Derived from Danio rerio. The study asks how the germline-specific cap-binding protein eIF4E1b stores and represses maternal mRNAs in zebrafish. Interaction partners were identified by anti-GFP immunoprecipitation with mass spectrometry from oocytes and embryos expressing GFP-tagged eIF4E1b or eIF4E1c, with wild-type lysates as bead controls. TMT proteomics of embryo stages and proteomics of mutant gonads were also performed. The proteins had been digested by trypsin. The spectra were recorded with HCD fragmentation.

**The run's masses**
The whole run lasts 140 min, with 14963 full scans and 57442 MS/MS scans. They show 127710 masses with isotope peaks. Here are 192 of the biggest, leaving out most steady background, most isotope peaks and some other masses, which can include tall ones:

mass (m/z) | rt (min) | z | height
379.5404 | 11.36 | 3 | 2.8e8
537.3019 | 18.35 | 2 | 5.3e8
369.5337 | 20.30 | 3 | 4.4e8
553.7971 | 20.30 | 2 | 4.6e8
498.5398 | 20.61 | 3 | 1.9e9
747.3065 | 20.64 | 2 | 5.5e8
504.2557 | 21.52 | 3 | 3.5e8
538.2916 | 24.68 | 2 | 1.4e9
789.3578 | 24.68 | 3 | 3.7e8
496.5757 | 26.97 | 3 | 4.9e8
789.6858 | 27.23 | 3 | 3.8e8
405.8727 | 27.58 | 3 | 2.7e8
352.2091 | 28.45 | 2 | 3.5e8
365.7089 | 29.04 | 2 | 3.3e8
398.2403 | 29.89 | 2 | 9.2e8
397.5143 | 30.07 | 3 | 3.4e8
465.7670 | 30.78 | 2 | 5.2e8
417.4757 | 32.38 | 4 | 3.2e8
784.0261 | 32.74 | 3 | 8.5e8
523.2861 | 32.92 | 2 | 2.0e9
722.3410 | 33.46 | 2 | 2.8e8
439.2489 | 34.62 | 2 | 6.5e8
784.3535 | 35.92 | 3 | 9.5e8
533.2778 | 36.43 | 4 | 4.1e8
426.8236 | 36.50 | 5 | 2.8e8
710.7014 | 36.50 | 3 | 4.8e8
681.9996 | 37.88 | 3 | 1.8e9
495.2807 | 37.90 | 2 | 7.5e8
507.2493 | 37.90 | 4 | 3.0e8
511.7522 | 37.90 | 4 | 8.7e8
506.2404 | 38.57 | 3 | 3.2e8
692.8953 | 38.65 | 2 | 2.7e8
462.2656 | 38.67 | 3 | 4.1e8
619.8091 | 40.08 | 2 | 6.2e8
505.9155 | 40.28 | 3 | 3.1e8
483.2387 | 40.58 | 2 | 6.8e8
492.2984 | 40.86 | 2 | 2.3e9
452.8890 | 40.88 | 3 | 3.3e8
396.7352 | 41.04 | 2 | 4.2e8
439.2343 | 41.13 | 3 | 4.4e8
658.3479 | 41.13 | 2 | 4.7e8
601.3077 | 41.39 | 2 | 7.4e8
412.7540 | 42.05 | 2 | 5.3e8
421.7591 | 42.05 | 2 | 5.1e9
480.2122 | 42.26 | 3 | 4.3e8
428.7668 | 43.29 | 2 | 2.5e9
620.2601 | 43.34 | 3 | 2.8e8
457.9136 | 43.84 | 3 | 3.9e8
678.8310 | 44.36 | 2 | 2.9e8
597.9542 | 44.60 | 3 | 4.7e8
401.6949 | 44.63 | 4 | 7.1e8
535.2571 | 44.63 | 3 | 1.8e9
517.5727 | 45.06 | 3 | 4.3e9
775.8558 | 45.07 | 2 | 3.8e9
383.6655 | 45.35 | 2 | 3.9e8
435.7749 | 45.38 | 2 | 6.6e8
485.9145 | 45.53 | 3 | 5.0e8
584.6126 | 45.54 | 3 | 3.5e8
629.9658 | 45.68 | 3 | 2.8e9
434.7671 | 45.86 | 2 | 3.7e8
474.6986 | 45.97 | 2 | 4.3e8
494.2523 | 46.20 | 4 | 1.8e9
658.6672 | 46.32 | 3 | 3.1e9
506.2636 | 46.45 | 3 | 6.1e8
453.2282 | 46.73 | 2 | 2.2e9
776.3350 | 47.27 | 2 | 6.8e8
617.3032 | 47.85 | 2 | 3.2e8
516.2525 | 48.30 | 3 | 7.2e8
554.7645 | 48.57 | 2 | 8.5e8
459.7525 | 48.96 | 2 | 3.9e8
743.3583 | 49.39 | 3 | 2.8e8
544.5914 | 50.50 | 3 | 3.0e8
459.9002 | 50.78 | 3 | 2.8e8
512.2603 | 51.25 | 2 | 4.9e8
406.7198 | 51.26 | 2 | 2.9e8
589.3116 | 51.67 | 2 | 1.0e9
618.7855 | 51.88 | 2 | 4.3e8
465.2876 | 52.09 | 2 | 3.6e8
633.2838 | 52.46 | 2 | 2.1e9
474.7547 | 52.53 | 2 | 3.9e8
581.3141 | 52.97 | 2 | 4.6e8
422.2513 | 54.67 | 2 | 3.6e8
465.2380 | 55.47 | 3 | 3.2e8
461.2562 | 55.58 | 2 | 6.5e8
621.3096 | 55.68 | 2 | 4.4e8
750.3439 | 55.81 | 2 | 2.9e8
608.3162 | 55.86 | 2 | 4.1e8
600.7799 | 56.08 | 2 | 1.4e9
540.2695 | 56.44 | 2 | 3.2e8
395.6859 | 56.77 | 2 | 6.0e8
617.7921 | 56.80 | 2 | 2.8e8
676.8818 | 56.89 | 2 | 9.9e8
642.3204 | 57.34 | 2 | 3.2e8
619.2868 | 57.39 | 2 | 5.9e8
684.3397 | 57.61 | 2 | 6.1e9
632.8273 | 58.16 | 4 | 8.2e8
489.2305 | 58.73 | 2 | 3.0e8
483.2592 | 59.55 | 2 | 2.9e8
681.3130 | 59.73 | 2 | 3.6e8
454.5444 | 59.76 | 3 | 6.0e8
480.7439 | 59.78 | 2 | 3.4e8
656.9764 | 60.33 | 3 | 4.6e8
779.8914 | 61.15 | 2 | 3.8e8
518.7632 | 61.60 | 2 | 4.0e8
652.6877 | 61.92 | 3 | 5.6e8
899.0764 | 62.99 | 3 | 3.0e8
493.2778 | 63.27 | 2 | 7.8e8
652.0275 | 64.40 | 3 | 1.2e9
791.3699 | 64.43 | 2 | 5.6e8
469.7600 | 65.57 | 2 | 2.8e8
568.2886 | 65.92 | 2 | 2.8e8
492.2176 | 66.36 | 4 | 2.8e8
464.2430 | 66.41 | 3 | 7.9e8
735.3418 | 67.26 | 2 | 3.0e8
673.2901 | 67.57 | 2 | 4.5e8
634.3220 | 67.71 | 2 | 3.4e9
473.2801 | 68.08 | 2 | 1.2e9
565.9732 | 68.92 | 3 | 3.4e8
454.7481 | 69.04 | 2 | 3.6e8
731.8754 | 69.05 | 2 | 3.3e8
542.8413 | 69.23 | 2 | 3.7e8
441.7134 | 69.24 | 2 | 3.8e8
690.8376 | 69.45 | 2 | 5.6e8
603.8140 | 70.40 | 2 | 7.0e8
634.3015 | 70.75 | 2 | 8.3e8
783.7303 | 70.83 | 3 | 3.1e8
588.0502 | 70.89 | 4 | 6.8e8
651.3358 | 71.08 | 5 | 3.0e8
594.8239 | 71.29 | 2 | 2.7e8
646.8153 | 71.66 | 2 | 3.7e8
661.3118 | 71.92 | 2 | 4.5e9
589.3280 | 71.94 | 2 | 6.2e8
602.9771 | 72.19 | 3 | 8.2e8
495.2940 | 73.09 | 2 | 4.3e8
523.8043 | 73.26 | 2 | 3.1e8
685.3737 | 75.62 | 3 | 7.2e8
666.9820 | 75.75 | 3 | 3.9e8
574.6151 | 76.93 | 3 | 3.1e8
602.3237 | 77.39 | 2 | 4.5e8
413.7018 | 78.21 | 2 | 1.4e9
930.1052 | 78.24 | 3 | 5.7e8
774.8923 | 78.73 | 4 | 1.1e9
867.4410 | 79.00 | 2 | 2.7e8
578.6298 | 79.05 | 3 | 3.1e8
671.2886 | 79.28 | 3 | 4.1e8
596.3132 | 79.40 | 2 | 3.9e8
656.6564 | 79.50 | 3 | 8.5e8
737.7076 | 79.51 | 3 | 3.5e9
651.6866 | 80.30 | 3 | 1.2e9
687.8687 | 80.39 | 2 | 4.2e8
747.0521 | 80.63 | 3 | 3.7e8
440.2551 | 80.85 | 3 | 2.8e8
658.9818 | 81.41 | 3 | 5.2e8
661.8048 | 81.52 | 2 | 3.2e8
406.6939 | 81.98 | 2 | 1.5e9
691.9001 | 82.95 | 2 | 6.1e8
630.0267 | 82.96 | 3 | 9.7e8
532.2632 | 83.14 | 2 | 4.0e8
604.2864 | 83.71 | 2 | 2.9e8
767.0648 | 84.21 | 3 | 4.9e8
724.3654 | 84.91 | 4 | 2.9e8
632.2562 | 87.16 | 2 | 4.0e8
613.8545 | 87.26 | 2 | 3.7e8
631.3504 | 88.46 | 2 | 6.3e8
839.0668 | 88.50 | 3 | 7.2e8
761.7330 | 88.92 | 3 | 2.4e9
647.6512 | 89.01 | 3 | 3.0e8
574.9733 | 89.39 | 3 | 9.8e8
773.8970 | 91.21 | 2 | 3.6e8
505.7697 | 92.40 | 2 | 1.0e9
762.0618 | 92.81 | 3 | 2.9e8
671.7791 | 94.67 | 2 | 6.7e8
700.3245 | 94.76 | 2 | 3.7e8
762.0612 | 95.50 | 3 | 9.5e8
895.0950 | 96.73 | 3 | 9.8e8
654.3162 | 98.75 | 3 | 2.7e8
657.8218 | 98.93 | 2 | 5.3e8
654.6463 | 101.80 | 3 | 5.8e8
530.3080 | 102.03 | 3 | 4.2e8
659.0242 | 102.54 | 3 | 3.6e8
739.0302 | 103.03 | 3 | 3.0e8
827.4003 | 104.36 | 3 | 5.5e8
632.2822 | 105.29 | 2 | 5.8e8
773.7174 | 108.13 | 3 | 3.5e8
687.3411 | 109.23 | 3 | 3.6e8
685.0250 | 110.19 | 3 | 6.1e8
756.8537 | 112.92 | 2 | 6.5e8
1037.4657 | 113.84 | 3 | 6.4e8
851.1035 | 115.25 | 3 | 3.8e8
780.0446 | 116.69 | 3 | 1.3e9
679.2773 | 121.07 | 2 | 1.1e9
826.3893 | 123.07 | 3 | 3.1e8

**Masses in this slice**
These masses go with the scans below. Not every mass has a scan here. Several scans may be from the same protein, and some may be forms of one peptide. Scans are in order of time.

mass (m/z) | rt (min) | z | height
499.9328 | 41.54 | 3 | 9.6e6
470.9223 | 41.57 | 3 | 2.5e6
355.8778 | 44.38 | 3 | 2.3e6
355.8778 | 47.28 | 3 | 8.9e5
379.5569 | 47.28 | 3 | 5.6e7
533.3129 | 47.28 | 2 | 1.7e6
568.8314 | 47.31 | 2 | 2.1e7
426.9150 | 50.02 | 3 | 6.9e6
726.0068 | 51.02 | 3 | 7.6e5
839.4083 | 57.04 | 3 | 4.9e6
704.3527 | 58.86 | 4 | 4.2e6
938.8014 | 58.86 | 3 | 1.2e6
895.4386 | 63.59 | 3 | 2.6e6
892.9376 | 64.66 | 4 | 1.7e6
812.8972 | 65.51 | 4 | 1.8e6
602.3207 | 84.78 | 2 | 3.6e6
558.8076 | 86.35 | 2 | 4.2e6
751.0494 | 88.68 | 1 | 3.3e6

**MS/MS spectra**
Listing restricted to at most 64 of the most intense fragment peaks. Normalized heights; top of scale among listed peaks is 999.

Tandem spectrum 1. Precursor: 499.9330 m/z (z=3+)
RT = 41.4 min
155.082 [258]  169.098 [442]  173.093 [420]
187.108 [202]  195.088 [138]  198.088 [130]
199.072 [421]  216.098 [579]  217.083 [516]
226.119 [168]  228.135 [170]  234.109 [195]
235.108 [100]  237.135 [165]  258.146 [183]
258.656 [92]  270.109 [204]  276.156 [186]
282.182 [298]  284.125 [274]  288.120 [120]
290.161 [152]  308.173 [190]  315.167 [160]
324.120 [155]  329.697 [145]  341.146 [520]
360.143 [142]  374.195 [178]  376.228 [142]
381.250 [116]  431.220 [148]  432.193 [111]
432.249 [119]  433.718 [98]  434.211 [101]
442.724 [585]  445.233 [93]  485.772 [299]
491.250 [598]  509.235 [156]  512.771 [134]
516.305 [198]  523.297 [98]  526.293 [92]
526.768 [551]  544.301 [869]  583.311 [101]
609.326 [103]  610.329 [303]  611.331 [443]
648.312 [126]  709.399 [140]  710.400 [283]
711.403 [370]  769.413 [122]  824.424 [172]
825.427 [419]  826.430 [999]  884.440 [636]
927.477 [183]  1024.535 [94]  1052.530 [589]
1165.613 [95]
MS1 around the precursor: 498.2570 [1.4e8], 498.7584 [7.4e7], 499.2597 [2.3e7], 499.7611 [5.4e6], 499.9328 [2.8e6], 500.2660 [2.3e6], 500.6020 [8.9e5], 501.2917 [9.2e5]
Proposed peptides:
- VHHGLPQDPAIVQS (confident)
From: Zgc:55673 protein (lsm14b, A8E580)
Fragment assignments: y2-H2O 216.098 | y2-NH3 217.083 | y2 234.109 | b2 237.135 | internal-PAI 282.182 | internal-DPA 284.125 | internal-HGL 308.173 | y3-H2O 315.167 | internal-PQD 341.146 | b3 374.195 | internal-PAIV 381.250 | b4 431.220 | b8-H2O^2 433.718 | b8-NH3^2 434.211 | b8^2 442.724 | internal-HHGL 445.233 | b9^2 491.250 | internal-PQDPA 509.235 | a5 516.305 | b5-H2O 526.293 | b10^2 526.768 | b5 544.301 | b11^2 583.311 | b7 769.413 | b8 884.440 | a10 1024.535 | b10 1052.530 | b11 1165.613

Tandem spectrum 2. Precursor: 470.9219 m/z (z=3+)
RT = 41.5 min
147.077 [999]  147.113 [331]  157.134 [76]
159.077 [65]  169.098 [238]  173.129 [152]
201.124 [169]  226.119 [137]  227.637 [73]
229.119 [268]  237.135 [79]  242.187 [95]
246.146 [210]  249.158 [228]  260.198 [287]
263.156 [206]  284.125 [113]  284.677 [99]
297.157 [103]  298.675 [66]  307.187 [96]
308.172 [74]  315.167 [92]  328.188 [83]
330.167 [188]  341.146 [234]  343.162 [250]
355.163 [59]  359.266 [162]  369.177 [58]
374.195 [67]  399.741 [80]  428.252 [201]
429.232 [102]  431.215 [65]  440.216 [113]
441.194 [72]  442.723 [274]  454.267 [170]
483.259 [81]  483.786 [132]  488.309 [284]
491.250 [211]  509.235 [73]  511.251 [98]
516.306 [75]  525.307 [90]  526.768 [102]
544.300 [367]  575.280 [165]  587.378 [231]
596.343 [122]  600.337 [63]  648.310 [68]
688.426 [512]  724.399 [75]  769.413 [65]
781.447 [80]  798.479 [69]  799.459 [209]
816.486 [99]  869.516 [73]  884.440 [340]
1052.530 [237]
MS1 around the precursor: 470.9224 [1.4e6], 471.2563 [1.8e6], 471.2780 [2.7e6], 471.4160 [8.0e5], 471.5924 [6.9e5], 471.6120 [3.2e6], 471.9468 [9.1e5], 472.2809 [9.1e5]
Against scan 1, this peptide measures about 87.03 Da lighter. The two peak together, so the shorter may have broken off the longer in the ion source. Recurring here: that scan's b4, b5, b7, b8, b8^2, b9^2, b10 and b10^2. Moved by the same mass: scan 1's y2 to 147.077 (y1 here).
Proposed peptides:
- VHHGLPQDPAIVQ (confident)
From: Zgc:55673 protein (lsm14b, A8E580)
Fragment assignments: y1 147.077 | y2-NH3 229.119 | b2 237.135 | y2 246.146 | internal-DPA 284.125 | internal-HGL 308.172 | internal-PQD 341.146 | b3 374.195 | b4 431.215 | b8^2 442.723 | b9^2 491.250 | internal-PQDPA 509.235 | a5 516.306 | b10^2 526.768 | b5 544.300 | b7 769.413 | b8 884.440 | b10 1052.530

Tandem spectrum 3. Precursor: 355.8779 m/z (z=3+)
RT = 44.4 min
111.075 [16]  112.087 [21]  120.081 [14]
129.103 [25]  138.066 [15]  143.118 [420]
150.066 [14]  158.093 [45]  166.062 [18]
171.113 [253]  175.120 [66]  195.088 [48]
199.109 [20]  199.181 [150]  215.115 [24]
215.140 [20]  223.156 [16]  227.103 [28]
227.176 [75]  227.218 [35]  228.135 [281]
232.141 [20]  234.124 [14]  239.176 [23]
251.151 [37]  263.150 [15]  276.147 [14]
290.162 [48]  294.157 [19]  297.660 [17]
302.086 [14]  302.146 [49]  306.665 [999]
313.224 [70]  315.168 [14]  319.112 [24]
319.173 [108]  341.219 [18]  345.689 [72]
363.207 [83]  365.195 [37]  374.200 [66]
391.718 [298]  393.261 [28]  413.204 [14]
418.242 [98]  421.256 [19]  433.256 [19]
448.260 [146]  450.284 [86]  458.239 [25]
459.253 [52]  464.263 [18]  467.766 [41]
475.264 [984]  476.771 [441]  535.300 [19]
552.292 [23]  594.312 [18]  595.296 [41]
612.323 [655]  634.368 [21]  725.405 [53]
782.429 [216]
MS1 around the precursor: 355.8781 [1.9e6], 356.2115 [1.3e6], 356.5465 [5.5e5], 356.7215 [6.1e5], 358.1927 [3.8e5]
Proposed peptides:
- LGLGLHGVSGR (confident)
From: Zgc:55673 protein (lsm14b, A8E580)
Fragment assignments: R-NH3 immonium 112.087 | a2 143.118 | y1-NH3 158.093 | b2 171.113 | y1 175.120 | internal-HG 195.088 | y2-NH3 215.115 | internal-LH-CO 223.156 | internal-GLG 228.135 | y2 232.141 | internal-LH 251.151 | internal-HGV 294.157 | y6-H2O^2 297.660 | y3-NH3 302.146 | y6^2 306.665 | a4 313.224 | y3 319.173 | b4 341.219 | y7^2 363.207 | internal-GLHG 365.195 | y8^2 391.718 | y4 418.242 | internal-LGLH 421.256 | y9^2 448.260 | y5-NH3 458.239 | y10-H2O^2 467.766 | y5 475.264 | y10^2 476.771 | y6-H2O 594.312 | y6-NH3 595.296 | y6 612.323 | y7 725.405 | y8 782.429

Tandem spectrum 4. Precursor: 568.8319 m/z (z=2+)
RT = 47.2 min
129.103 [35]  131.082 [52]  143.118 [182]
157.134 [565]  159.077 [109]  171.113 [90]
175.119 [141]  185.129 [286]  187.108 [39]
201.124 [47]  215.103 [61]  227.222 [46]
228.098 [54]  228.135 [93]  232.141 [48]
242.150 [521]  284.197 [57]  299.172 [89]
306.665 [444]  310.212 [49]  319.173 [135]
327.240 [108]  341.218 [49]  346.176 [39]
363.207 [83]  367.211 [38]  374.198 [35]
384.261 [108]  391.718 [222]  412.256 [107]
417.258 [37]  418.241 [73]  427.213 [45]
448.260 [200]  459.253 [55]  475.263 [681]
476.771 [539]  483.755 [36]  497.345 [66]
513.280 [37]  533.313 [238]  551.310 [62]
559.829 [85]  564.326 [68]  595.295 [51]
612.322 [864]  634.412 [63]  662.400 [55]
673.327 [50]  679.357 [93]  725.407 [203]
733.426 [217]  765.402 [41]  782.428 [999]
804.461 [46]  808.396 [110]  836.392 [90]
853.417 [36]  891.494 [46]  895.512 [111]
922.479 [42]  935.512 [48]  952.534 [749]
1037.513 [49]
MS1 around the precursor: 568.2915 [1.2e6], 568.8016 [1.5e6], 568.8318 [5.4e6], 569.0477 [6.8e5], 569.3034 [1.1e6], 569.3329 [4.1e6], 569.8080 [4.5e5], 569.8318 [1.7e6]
Compared with scan 3, this peptide measures about 71.04 Da heavier. The peaks in common include that scan's y6, y6^2, y7, y7^2, y8, y8^2, y9^2 and y10^2. Moved by the same mass: scan 3's b2 to 242.150 (b3 here), b4 to 412.256 (b5 here).
Proposed peptides:
- ALGLGLHGVSGR (confident)
From: Zgc:55673 protein (lsm14b, A8E580)
Fragment assignments: internal-LG-CO 143.118 | a2 157.134 | internal-LG 171.113 | y1 175.119 | b2 185.129 | internal-VS 187.108 | internal-GLG 228.135 | y2 232.141 | b3 242.150 | internal-LGL 284.197 | y6^2 306.665 | y3 319.173 | internal-LGLG 341.218 | y7^2 363.207 | a5 384.261 | y8^2 391.718 | b5 412.256 | y4 418.241 | y9^2 448.260 | y5 475.263 | y10^2 476.771 | y11^2 533.313 | precursor-H2O^2 559.829 | y6-NH3 595.295 | y6 612.322 | b7 662.400 | y7 725.407 | y8-NH3 765.402 | y8 782.428 | y9 895.512 | y10-NH3 935.512 | y10 952.534

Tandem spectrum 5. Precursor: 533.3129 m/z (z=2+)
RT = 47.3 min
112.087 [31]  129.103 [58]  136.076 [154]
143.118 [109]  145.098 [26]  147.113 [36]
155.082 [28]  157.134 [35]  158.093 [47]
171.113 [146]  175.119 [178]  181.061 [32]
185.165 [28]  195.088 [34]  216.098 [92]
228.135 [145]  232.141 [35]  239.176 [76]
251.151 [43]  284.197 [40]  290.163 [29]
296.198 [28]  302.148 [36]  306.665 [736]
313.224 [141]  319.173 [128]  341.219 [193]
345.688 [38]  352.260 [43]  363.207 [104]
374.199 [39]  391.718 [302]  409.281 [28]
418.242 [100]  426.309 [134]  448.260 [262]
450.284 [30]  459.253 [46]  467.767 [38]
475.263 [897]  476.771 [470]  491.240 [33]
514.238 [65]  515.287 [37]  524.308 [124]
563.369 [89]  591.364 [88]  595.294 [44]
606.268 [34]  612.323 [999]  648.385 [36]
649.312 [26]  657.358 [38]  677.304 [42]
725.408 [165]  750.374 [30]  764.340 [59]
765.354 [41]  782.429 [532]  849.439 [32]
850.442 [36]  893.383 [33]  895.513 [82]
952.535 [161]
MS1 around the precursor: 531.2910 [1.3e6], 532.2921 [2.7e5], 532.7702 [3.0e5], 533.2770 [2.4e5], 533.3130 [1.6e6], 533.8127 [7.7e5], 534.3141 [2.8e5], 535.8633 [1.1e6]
Same neutral mass as scan 3, in a different charge state, but 3 min later. The peaks in common include scan 3's y6, y6^2, y7, y7^2, y8, y8^2, y9^2 and y10^2.
Proposed peptides:
- LGLGLHGVSGR (confident)
From: Zgc:55673 protein (lsm14b, A8E580)
Fragment assignments: R-NH3 immonium 112.087 | a2 143.118 | y1-NH3 158.093 | b2 171.113 | y1 175.119 | internal-HG 195.088 | internal-GLG 228.135 | y2 232.141 | internal-LH 251.151 | b3 284.197 | y3-NH3 302.148 | y6^2 306.665 | a4 313.224 | y3 319.173 | b4 341.219 | y7^2 363.207 | y8^2 391.718 | y4 418.242 | y9^2 448.260 | y10-H2O^2 467.767 | y5 475.263 | y10^2 476.771 | precursor-H2O^2 524.308 | a6 563.369 | b6 591.364 | y6-NH3 595.294 | y6 612.323 | b7 648.385 | y7 725.408 | y8 782.429 | y9 895.513 | y10 952.535

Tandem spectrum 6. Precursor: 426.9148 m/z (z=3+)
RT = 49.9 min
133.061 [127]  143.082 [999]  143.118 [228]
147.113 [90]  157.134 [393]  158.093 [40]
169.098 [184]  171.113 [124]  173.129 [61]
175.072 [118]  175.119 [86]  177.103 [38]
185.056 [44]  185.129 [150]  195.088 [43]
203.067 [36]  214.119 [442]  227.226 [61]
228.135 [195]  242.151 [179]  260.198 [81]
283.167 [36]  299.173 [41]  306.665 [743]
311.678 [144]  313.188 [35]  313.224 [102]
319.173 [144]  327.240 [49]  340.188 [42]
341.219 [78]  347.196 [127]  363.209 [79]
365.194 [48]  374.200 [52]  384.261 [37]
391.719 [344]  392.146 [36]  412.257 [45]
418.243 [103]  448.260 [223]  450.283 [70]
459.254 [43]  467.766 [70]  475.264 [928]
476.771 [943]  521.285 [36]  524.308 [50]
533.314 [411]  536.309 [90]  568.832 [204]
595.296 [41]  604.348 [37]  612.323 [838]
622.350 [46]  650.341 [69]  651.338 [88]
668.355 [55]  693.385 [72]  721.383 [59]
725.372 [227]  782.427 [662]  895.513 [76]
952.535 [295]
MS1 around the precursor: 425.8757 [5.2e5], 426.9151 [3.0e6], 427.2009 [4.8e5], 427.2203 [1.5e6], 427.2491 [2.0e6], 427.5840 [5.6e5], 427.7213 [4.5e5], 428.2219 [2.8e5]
Against scan 4, this peptide measures about 142.07 Da heavier. The peaks in common include that scan's y7^2, y8, y8^2, y9, y9^2, y10, y10^2 and y11^2.
Proposed peptides:
- AAALGLGLHGVSGR (confident)
From: Zgc:55673 protein (lsm14b, A8E580)
Fragment assignments: b2 143.082 | internal-LG-CO 143.118 | internal-AL-CO 157.134 | y1-NH3 158.093 | internal-LG 171.113 | y1 175.119 | internal-AL 185.129 | internal-HG 195.088 | b3 214.119 | internal-GLG 228.135 | internal-ALG 242.151 | y6^2 306.665 | internal-AALG 313.188 | y3 319.173 | internal-LGLG 341.219 | y7^2 363.209 | internal-GLHG 365.194 | y8^2 391.719 | y4 418.243 | y9^2 448.260 | y10-H2O^2 467.766 | y5 475.264 | y10^2 476.771 | b12^2 524.308 | y11^2 533.314 | y12^2 568.832 | y6-NH3 595.296 | y13^2 604.348 | y6 612.323 | y8 782.427 | y9 895.513 | y10 952.535

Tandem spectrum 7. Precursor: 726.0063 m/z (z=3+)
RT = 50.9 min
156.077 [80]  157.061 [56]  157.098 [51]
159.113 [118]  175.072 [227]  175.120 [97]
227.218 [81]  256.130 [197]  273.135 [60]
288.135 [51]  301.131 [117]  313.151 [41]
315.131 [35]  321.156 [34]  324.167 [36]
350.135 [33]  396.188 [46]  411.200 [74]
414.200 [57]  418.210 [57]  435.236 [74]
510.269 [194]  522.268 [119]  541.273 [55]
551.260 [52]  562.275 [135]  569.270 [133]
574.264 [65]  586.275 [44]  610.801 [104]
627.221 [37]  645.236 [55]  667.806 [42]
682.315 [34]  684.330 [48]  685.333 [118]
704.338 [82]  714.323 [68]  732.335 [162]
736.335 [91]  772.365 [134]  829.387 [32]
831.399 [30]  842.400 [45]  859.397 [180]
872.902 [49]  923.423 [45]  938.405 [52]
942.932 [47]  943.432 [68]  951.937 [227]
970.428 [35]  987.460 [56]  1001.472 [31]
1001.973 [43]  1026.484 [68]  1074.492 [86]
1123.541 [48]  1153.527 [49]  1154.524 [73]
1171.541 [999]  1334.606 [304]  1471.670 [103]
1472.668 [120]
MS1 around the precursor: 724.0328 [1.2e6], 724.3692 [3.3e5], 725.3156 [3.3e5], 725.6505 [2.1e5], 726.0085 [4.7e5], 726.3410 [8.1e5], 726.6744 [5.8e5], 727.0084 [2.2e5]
Proposed peptides:
- SSVGTSSVHYPSQSSYSPYR (confident)
From: Zgc:55673 protein (lsm14b, A8E580)
Fragment assignments: b2-H2O 157.061 | internal-VG 157.098 | b2 175.072 | y1 175.120 | b3-H2O 256.130 | internal-HY-CO 273.135 | internal-HY 301.131 | b4-H2O 313.151 | y2-NH3 321.156 | internal-SVH 324.167 | internal-SSVH 411.200 | b5-H2O 414.200 | y3-NH3 418.210 | y3 435.236 | y4 522.268 | y10^2 586.275 | y11^2 667.806 | y5 685.333 | y12^2 736.335 | y6 772.365 | y14^2 829.387 | b9 842.400 | y7 859.397 | y15^2 872.902 | y16^2 923.423 | y17-H2O^2 942.932 | y17-NH3^2 943.432 | y17^2 951.937 | y8-NH3 970.428 | y8 987.460 | y18^2 1001.472 | y18^2 iso1 1001.973 | y9 1074.492 | y10-H2O 1153.527 | y10-NH3 1154.524 | y10 1171.541 | y11 1334.606 | y12 1471.670 | y12 iso1 1472.668

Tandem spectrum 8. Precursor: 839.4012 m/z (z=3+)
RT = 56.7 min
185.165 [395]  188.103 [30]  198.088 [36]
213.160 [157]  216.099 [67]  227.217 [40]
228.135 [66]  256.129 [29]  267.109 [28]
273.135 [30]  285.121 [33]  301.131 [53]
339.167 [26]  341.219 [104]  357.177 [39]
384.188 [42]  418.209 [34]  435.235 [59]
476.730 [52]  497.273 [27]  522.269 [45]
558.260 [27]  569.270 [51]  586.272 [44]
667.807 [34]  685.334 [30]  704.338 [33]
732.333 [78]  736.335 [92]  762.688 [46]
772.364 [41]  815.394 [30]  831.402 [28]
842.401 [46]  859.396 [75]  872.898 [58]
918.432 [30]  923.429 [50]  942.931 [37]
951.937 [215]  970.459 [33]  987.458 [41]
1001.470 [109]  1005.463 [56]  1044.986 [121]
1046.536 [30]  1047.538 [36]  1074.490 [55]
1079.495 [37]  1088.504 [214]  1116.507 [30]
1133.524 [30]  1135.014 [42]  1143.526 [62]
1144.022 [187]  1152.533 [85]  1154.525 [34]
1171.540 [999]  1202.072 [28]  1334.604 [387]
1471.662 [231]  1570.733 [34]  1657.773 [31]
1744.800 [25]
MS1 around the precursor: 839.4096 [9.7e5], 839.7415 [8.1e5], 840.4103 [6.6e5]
Against scan 7, the neutral mass is about 340.18 Da heavier. Shared peaks include scan 7's y11, y11^2, y12, y12^2, y15^2, y16^2, y17^2 and y18^2.
Proposed peptides:
- IVQSSVGTSSVHYPSQSSYSPYR (fairly confident)
From: Zgc:55673 protein (lsm14b, A8E580)
Fragment assignments: a2 185.165 | internal-QS-CO 188.103 | internal-QS-H2O 198.088 | b2 213.160 | internal-QS 216.099 | internal-VQ 228.135 | internal-HY-CO 273.135 | internal-HY 301.131 | b3 341.219 | y3-NH3 418.209 | y3 435.235 | b5-H2O 497.273 | y4 522.269 | y10^2 586.272 | y11^2 667.807 | y5 685.334 | y12^2 736.335 | y6 772.364 | y7 859.396 | y15^2 872.898 | y16^2 923.429 | y17-H2O^2 942.931 | y17^2 951.937 | y8 987.458 | y18^2 1001.470 | y19^2 1044.986 | y9 1074.490 | y20-H2O^2 1079.495 | y20^2 1088.504 | y21-H2O^2 1143.526 | y21-NH3^2 1144.022 | y21^2 1152.533 | y10 1171.540 | y22^2 1202.072 | y11 1334.604 | y12 1471.662 | y13 1570.733 | y14 1657.773 | y15 1744.800

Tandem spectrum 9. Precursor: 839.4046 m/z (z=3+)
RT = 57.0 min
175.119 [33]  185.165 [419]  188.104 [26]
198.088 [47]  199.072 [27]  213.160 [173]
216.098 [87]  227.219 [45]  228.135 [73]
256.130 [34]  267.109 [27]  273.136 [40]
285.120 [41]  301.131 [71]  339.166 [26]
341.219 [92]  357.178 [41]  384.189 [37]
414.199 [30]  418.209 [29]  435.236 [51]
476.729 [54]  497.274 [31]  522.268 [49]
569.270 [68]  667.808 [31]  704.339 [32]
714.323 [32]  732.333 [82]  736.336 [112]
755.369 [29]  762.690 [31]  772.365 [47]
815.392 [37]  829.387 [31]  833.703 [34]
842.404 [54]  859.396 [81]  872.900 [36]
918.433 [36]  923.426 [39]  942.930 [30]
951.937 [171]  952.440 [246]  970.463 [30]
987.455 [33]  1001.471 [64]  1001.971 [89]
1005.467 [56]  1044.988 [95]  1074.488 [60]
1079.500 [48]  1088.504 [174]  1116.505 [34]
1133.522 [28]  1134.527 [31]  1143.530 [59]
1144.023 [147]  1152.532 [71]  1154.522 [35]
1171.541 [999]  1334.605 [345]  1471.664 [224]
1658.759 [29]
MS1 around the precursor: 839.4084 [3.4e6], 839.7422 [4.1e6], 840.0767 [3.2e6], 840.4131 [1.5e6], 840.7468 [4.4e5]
The same precursor as scan 8 and at about the same time. Shared peaks include that scan's y12^2, y15^2, y16^2, y17^2, y18^2, y19^2, y20^2 and y21^2.
Proposed peptides:
- IVQSSVGTSSVHYPSQSSYSPYR (confident)
From: Zgc:55673 protein (lsm14b, A8E580)
Fragment assignments: y1 175.119 | a2 185.165 | internal-QS-CO 188.104 | internal-QS-H2O 198.088 | b2 213.160 | internal-QS 216.098 | internal-VQ 228.135 | internal-HY-CO 273.136 | internal-HY 301.131 | b3 341.219 | y3-NH3 418.209 | y3 435.236 | b5-H2O 497.274 | y4 522.268 | y11^2 667.808 | y12^2 736.336 | y6 772.365 | y14^2 829.387 | y7 859.396 | y15^2 872.900 | y16^2 923.426 | y17-H2O^2 942.930 | y17^2 951.937 | y17^2 iso1 952.440 | y8 987.455 | y18^2 1001.471 | y18^2 iso1 1001.971 | y19^2 1044.988 | y9 1074.488 | y20-H2O^2 1079.500 | y20^2 1088.504 | y21-H2O^2 1143.530 | y21-NH3^2 1144.023 | y21^2 1152.532 | y10-NH3 1154.522 | y10 1171.541 | y11 1334.605 | y12 1471.664

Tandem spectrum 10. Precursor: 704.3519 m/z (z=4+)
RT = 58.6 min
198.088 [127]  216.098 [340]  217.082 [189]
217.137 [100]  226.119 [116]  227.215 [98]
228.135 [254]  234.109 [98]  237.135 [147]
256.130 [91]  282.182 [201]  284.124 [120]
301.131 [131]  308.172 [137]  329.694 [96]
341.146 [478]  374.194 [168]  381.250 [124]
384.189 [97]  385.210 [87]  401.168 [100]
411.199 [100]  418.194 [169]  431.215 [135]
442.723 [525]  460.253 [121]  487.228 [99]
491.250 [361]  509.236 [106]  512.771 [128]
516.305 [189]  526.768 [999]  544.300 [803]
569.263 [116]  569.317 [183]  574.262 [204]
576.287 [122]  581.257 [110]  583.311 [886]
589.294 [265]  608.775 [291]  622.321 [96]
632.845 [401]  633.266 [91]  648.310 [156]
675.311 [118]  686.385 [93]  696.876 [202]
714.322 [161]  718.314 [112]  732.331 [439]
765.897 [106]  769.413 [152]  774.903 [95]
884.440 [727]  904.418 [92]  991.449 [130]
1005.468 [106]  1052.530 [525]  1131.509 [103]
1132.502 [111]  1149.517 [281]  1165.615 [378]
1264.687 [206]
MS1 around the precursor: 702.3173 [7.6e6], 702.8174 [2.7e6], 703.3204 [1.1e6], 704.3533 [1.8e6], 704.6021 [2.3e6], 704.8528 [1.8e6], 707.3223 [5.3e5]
Relative to scan 1, this peptide measures about 1316.60 Da heavier. Shared peaks include scan 1's b8, b8^2, b9^2, b10, b10^2, b11, b11^2 and y2.
Proposed peptides:
- VHHGLPQDPAIVQSSVGTSSVHYPSQS (confident)
From: Zgc:55673 protein (lsm14b, A8E580)
Fragment assignments: y2-H2O 216.098 | y2-NH3 217.082 | internal-PQ 226.119 | internal-VQ 228.135 | y2 234.109 | b2 237.135 | internal-PAI 282.182 | internal-DPA 284.124 | internal-HY 301.131 | internal-HGL 308.172 | internal-PQD 341.146 | b3 374.194 | internal-PAIV 381.250 | b7^2 385.210 | y4-NH3 401.168 | internal-SSVH 411.199 | y4 418.194 | b4 431.215 | b8^2 442.723 | y9-H2O^2 487.228 | b9^2 491.250 | internal-PQDPA 509.236 | a5 516.305 | b10^2 526.768 | b5 544.300 | y5 581.257 | b11^2 583.311 | internal-PQDPAI 622.321 | b12^2 632.845 | b13^2 696.876 | y6 718.314 | b7 769.413 | b15-H2O^2 774.903 | b8 884.440 | y8 904.418 | y9 991.449 | b10 1052.530 | y11-H2O 1131.509 | y11-NH3 1132.502 | y11 1149.517 | b11 1165.615 | b12 1264.687

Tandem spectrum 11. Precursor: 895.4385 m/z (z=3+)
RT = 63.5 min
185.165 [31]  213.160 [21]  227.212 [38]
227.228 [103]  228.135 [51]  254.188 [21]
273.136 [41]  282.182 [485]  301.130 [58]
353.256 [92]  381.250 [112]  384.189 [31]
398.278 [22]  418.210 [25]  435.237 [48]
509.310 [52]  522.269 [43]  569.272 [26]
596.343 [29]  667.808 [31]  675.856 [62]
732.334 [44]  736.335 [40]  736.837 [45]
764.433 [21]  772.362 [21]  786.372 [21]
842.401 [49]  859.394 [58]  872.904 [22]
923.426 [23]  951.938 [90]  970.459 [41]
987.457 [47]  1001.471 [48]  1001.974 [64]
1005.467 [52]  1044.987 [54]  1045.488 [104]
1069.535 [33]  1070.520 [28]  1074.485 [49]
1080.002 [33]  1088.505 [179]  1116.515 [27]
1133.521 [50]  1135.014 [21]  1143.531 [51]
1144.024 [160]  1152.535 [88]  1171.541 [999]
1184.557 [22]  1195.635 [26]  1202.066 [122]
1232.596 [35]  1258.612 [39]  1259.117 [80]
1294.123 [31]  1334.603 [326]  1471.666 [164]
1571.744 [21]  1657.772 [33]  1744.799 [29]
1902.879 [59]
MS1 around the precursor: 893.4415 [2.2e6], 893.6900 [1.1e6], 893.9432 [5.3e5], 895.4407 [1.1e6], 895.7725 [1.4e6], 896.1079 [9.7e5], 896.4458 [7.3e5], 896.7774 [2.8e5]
Compared with scan 9, the neutral mass is about 168.10 Da heavier. The peaks in common include that scan's y12^2, y15^2, y16^2, y17^2, y18^2, y19^2, y20^2 and y21^2. Shifted by that mass: scan 9's b3 to 509.310 (b5 here).
Proposed peptides:
- PAIVQSSVGTSSVHYPSQSSYSPYR (confident)
From: Zgc:55673 protein (lsm14b, A8E580)
Fragment assignments: internal-IV-CO 185.165 | internal-IV 213.160 | internal-VQ 228.135 | a3 254.188 | internal-HY-CO 273.136 | b3 282.182 | internal-HY 301.130 | a4 353.256 | b4 381.250 | y3-NH3 418.210 | y3 435.237 | b5 509.310 | y4 522.269 | b6 596.343 | y11^2 667.808 | b14^2 675.856 | y12^2 736.335 | y12^2 iso1 736.837 | b8-H2O 764.433 | y6 772.362 | y7 859.394 | y15^2 872.904 | y16^2 923.426 | y17^2 951.938 | y8 987.457 | y18^2 1001.471 | y18^2 iso1 1001.974 | y19^2 1044.987 | y19^2 iso1 1045.488 | y9 1074.485 | y20^2 1088.505 | y21-H2O^2 1143.531 | y21-NH3^2 1144.024 | y21^2 1152.535 | y10 1171.541 | b13-H2O 1195.635 | y22^2 1202.066 | y23^2 1258.612 | y23^2 iso1 1259.117 | y24^2 1294.123 | y11 1334.603 | y12 1471.666 | y14 1657.772 | y15 1744.799 | y17 1902.879

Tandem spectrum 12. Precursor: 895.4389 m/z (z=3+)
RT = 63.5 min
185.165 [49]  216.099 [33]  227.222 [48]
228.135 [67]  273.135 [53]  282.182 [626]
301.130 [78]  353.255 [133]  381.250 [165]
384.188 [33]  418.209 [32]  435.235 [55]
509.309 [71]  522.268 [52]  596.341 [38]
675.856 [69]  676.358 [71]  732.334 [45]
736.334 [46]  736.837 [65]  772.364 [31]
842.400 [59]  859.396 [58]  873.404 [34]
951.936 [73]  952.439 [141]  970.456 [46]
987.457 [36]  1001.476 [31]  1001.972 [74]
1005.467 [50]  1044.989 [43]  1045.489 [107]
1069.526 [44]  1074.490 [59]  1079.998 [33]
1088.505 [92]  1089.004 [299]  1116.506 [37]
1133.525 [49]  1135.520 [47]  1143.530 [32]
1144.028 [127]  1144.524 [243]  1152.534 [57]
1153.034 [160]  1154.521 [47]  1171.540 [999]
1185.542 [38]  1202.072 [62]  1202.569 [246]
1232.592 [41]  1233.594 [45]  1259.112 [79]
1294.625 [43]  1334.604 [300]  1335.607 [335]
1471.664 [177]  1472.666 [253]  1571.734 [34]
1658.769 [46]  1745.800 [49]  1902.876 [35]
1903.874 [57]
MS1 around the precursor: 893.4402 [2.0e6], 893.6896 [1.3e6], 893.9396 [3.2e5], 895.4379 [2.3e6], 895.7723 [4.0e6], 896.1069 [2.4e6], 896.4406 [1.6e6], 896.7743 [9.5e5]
Same precursor as scan 11 and at about the same time. Shared peaks include that scan's y12^2, y17, y17^2, y18^2, y19^2, y20^2, y21^2 and y22^2.
Proposed peptides:
- PAIVQSSVGTSSVHYPSQSSYSPYR (confident)
From: Zgc:55673 protein (lsm14b, A8E580)
Fragment assignments: internal-QS 216.099 | internal-VQ 228.135 | internal-HY-CO 273.135 | b3 282.182 | internal-HY 301.130 | a4 353.255 | b4 381.250 | y3-NH3 418.209 | y3 435.235 | b5 509.309 | y4 522.268 | b6 596.341 | b14^2 675.856 | b14^2 iso1 676.358 | y12^2 736.334 | y12^2 iso1 736.837 | y6 772.364 | y7 859.396 | y17^2 951.936 | y17^2 iso1 952.439 | y8 987.457 | y18^2 1001.476 | y19^2 1044.989 | y9 1074.490 | y20-NH3^2 1079.998 | y20^2 1088.505 | y21-H2O^2 1143.530 | y21-NH3^2 1144.028 | y21-NH3^2 iso1 1144.524 | y21^2 1152.534 | y10-NH3 1154.521 | y10 1171.540 | y22^2 1202.072 | y11 1334.604 | y11 iso1 1335.607 | y12 1471.664 | y12 iso1 1472.666 | y17 1902.876 | y17 iso1 1903.874

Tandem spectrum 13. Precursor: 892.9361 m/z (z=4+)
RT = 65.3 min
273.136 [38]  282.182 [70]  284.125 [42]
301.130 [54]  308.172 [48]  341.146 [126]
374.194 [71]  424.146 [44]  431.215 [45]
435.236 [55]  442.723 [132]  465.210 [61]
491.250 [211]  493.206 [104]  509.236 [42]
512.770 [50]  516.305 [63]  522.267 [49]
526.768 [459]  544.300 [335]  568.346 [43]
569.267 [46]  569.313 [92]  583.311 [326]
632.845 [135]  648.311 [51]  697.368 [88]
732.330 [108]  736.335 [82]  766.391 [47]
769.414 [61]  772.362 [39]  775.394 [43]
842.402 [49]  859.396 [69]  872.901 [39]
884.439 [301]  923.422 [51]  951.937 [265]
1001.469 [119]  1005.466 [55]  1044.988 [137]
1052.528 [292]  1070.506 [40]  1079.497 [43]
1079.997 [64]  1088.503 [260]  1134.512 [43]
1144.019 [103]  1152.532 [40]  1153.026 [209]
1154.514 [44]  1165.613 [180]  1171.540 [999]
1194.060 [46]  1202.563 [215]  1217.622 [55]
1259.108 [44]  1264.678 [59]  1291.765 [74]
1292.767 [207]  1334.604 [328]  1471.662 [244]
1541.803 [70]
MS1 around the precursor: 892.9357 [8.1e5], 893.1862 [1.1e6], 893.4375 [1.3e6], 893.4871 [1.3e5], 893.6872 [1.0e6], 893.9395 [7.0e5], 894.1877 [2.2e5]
Against scan 10, the neutral mass is about 754.34 Da heavier. Recurring here: that scan's b8^2, b9^2, b10, b10^2, b11, b11^2, b12 and b12^2.
Proposed peptides:
- VHHGLPQDPAIVQ(+0.98)SSVGTSSVHYPSQSSYSPYR (confident)
From: Zgc:55673 protein (lsm14b, A8E580)
Fragment assignments: internal-HY-CO 273.136 | internal-PAI 282.182 | internal-DPA 284.125 | internal-HY 301.130 | internal-HGL 308.172 | internal-PQD 341.146 | b3 374.194 | b4 431.215 | y3 435.236 | b8^2 442.723 | b9^2 491.250 | internal-PQDPA 509.236 | a5 516.305 | y4 522.267 | b10^2 526.768 | b5 544.300 | b11^2 583.311 | b12^2 632.845 | b13^2 697.368 | y12^2 736.335 | b7 769.414 | y6 772.362 | b15-H2O^2 775.394 | y7 859.396 | y15^2 872.901 | b8 884.439 | y16^2 923.422 | y17^2 951.937 | y18^2 1001.469 | y19^2 1044.988 | b10 1052.528 | y20-H2O^2 1079.497 | y20-NH3^2 1079.997 | y20^2 1088.503 | y21-H2O^2 1144.019 | y21^2 1153.026 | y10-NH3 1154.514 | b11 1165.613 | y10 1171.540 | y22^2 1202.563 | y23^2 1259.108 | b12 1264.678 | y11 1334.604 | y12 1471.662

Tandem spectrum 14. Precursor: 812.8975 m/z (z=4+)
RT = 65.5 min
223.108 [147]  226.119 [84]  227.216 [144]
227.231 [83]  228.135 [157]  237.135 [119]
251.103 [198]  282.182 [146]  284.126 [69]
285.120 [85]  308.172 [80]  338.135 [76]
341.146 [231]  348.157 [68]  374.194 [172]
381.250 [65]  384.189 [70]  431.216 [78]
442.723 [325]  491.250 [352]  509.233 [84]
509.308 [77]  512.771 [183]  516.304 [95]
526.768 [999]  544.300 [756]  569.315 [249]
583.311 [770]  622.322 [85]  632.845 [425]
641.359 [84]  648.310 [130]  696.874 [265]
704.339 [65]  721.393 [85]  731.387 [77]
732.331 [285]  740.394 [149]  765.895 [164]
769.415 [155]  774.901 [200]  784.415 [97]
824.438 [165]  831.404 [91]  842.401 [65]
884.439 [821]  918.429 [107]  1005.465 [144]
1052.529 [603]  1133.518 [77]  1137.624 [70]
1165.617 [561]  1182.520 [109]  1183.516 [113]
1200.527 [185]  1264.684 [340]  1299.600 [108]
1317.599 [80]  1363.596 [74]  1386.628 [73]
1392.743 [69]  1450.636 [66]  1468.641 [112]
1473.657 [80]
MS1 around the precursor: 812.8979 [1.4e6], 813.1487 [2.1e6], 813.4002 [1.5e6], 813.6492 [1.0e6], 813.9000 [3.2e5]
Against scan 10, the neutral mass is about 434.18 Da heavier. The peaks in common include that scan's b9^2, b10, b10^2, b11, b11^2, b12, b12^2 and b13^2.
Proposed peptides:
- VHHGLPQDPAIVQSSVGTSSVHYPSQSSYSP (fairly confident)
From: Zgc:55673 protein (lsm14b, A8E580)
Fragment assignments: internal-SY-CO 223.108 | internal-PQ 226.119 | internal-VQ 228.135 | b2 237.135 | internal-SY 251.103 | internal-PAI 282.182 | internal-DPA 284.126 | internal-HGL 308.172 | internal-SSY 338.135 | internal-PQD 341.146 | y3-H2O 348.157 | b3 374.194 | internal-PAIV 381.250 | b4 431.216 | b8^2 442.723 | b9^2 491.250 | internal-PQDPA 509.233 | internal-PAIVQ 509.308 | a5 516.304 | b10^2 526.768 | b5 544.300 | b11^2 583.311 | internal-PQDPAI 622.322 | b12^2 632.845 | b6 641.359 | b13^2 696.874 | b14-H2O^2 731.387 | b14^2 740.394 | b7 769.415 | b15-H2O^2 774.901 | b16-H2O^2 824.438 | b8 884.439 | b10 1052.529 | a11 1137.624 | b11 1165.617 | b12 1264.684 | b13 1392.743

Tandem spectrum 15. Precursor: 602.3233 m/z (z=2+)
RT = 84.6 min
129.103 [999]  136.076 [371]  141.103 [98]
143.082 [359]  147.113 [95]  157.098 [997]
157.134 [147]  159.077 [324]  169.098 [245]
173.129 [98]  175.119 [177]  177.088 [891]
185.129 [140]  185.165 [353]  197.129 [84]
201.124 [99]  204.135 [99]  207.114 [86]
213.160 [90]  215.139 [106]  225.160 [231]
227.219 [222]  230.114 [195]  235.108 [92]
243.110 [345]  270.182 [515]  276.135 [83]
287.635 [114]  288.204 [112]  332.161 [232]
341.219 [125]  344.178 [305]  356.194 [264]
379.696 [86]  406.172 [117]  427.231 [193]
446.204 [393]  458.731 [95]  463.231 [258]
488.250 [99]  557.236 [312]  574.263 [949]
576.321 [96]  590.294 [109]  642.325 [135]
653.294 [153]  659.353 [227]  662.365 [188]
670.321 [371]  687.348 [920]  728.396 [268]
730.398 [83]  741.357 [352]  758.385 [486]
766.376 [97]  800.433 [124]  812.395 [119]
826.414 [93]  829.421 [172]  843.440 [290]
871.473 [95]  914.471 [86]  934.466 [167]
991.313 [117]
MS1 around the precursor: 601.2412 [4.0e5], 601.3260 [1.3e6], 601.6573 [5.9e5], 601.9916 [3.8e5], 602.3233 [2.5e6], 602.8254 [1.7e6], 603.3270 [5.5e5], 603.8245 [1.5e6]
Proposed peptides:
- GVLPAYNQLAAS (leaning)
From: Zgc:55673 protein (lsm14b, A8E580), if the peptide is right
Fragment assignments: a2 129.103 | Y immonium 136.076 | b2 157.098 | y2-H2O 159.077 | y2 177.088 | y3-H2O 230.114 | b3 270.182 | internal-PAY 332.161 | internal-NQL 356.194 | internal-YNQ 406.172 | internal-NQLA 427.231 | internal-PAYN 446.204 | internal-PAYNQ 574.263 | internal-PAYNQL 687.348 | y7 766.376 | b8-NH3 826.414 | b8 843.440 | y9 934.466

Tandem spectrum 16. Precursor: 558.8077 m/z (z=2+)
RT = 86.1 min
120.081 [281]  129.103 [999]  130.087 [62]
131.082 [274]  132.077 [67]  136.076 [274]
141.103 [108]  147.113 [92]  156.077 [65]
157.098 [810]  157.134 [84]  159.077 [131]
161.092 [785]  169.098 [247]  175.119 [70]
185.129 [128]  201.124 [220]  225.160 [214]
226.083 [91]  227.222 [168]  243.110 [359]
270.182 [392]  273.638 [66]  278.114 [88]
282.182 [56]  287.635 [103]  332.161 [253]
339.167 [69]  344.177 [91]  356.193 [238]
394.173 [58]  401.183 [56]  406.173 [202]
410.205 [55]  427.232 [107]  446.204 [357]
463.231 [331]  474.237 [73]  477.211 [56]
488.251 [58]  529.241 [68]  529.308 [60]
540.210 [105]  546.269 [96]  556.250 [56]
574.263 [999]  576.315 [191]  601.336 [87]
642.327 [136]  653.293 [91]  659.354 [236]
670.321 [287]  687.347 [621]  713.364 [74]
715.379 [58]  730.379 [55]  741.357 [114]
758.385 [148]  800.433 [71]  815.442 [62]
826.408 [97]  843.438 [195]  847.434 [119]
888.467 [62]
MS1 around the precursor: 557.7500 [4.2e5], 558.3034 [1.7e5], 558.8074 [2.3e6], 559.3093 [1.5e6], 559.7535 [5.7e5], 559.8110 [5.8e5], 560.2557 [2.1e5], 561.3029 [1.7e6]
Proposed peptides:
- GVLPAYNQLAA (confident)
From: Zgc:55673 protein (lsm14b, A8E580)
Fragment assignments: a2 129.103 | Y immonium 136.076 | b2 157.098 | y2 161.092 | b3 270.182 | internal-LPA 282.182 | internal-PAY 332.161 | internal-NQL 356.193 | internal-YNQ 406.173 | internal-NQLA 427.232 | internal-PAYN 446.204 | internal-AYNQ 477.211 | internal-PAYNQ 574.263 | b6 601.336 | internal-PAYNQL 687.347 | b7 715.379 | a8 815.442 | b8-NH3 826.408 | b8 843.438 | y8 847.434

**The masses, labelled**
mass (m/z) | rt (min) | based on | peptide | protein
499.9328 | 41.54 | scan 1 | VHHGLPQDPAIVQS | lsm14b
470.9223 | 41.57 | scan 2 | VHHGLPQDPAIVQ | lsm14b
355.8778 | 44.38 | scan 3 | LGLGLHGVSGR | lsm14b
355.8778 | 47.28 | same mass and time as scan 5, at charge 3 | LGLGLHGVSGR | lsm14b
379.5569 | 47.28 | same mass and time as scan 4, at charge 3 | ALGLGLHGVSGR | lsm14b
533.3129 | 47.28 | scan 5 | LGLGLHGVSGR | lsm14b
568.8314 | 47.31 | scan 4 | ALGLGLHGVSGR | lsm14b
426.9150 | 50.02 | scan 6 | AAALGLGLHGVSGR | lsm14b
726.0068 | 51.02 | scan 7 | SSVGTSSVHYPSQSSYSPYR | lsm14b
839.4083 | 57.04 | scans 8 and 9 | IVQSSVGTSSVHYPSQSSYSPYR | lsm14b
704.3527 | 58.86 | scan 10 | VHHGLPQDPAIVQSSVGTSSVHYPSQS | lsm14b
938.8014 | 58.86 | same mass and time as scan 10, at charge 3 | VHHGLPQDPAIVQSSVGTSSVHYPSQS | lsm14b
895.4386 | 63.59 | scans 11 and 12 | PAIVQSSVGTSSVHYPSQSSYSPYR | lsm14b
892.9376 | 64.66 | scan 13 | VHHGLPQDPAIVQ(+0.98)SSVGTSSVHYPSQSSYSPYR | lsm14b
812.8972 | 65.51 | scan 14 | VHHGLPQDPAIVQSSVGTSSVHYPSQSSYSP | lsm14b
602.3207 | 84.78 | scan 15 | GVLPAYNQLAAS (uncertain) | lsm14b, if the peptide is right
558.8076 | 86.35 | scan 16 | GVLPAYNQLAA | lsm14b
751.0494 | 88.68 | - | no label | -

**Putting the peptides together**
- Scans 1, 2, 3, 4, 5, 6, 7, 8, 9, 10, 11, 12, 13, 14 and 16: 12 peptides of Zgc:55673 protein (lsm14b, A8E580). These scans cover residues 83-126 and 135-148 of its 380 residues. Scan 15 may belong here too.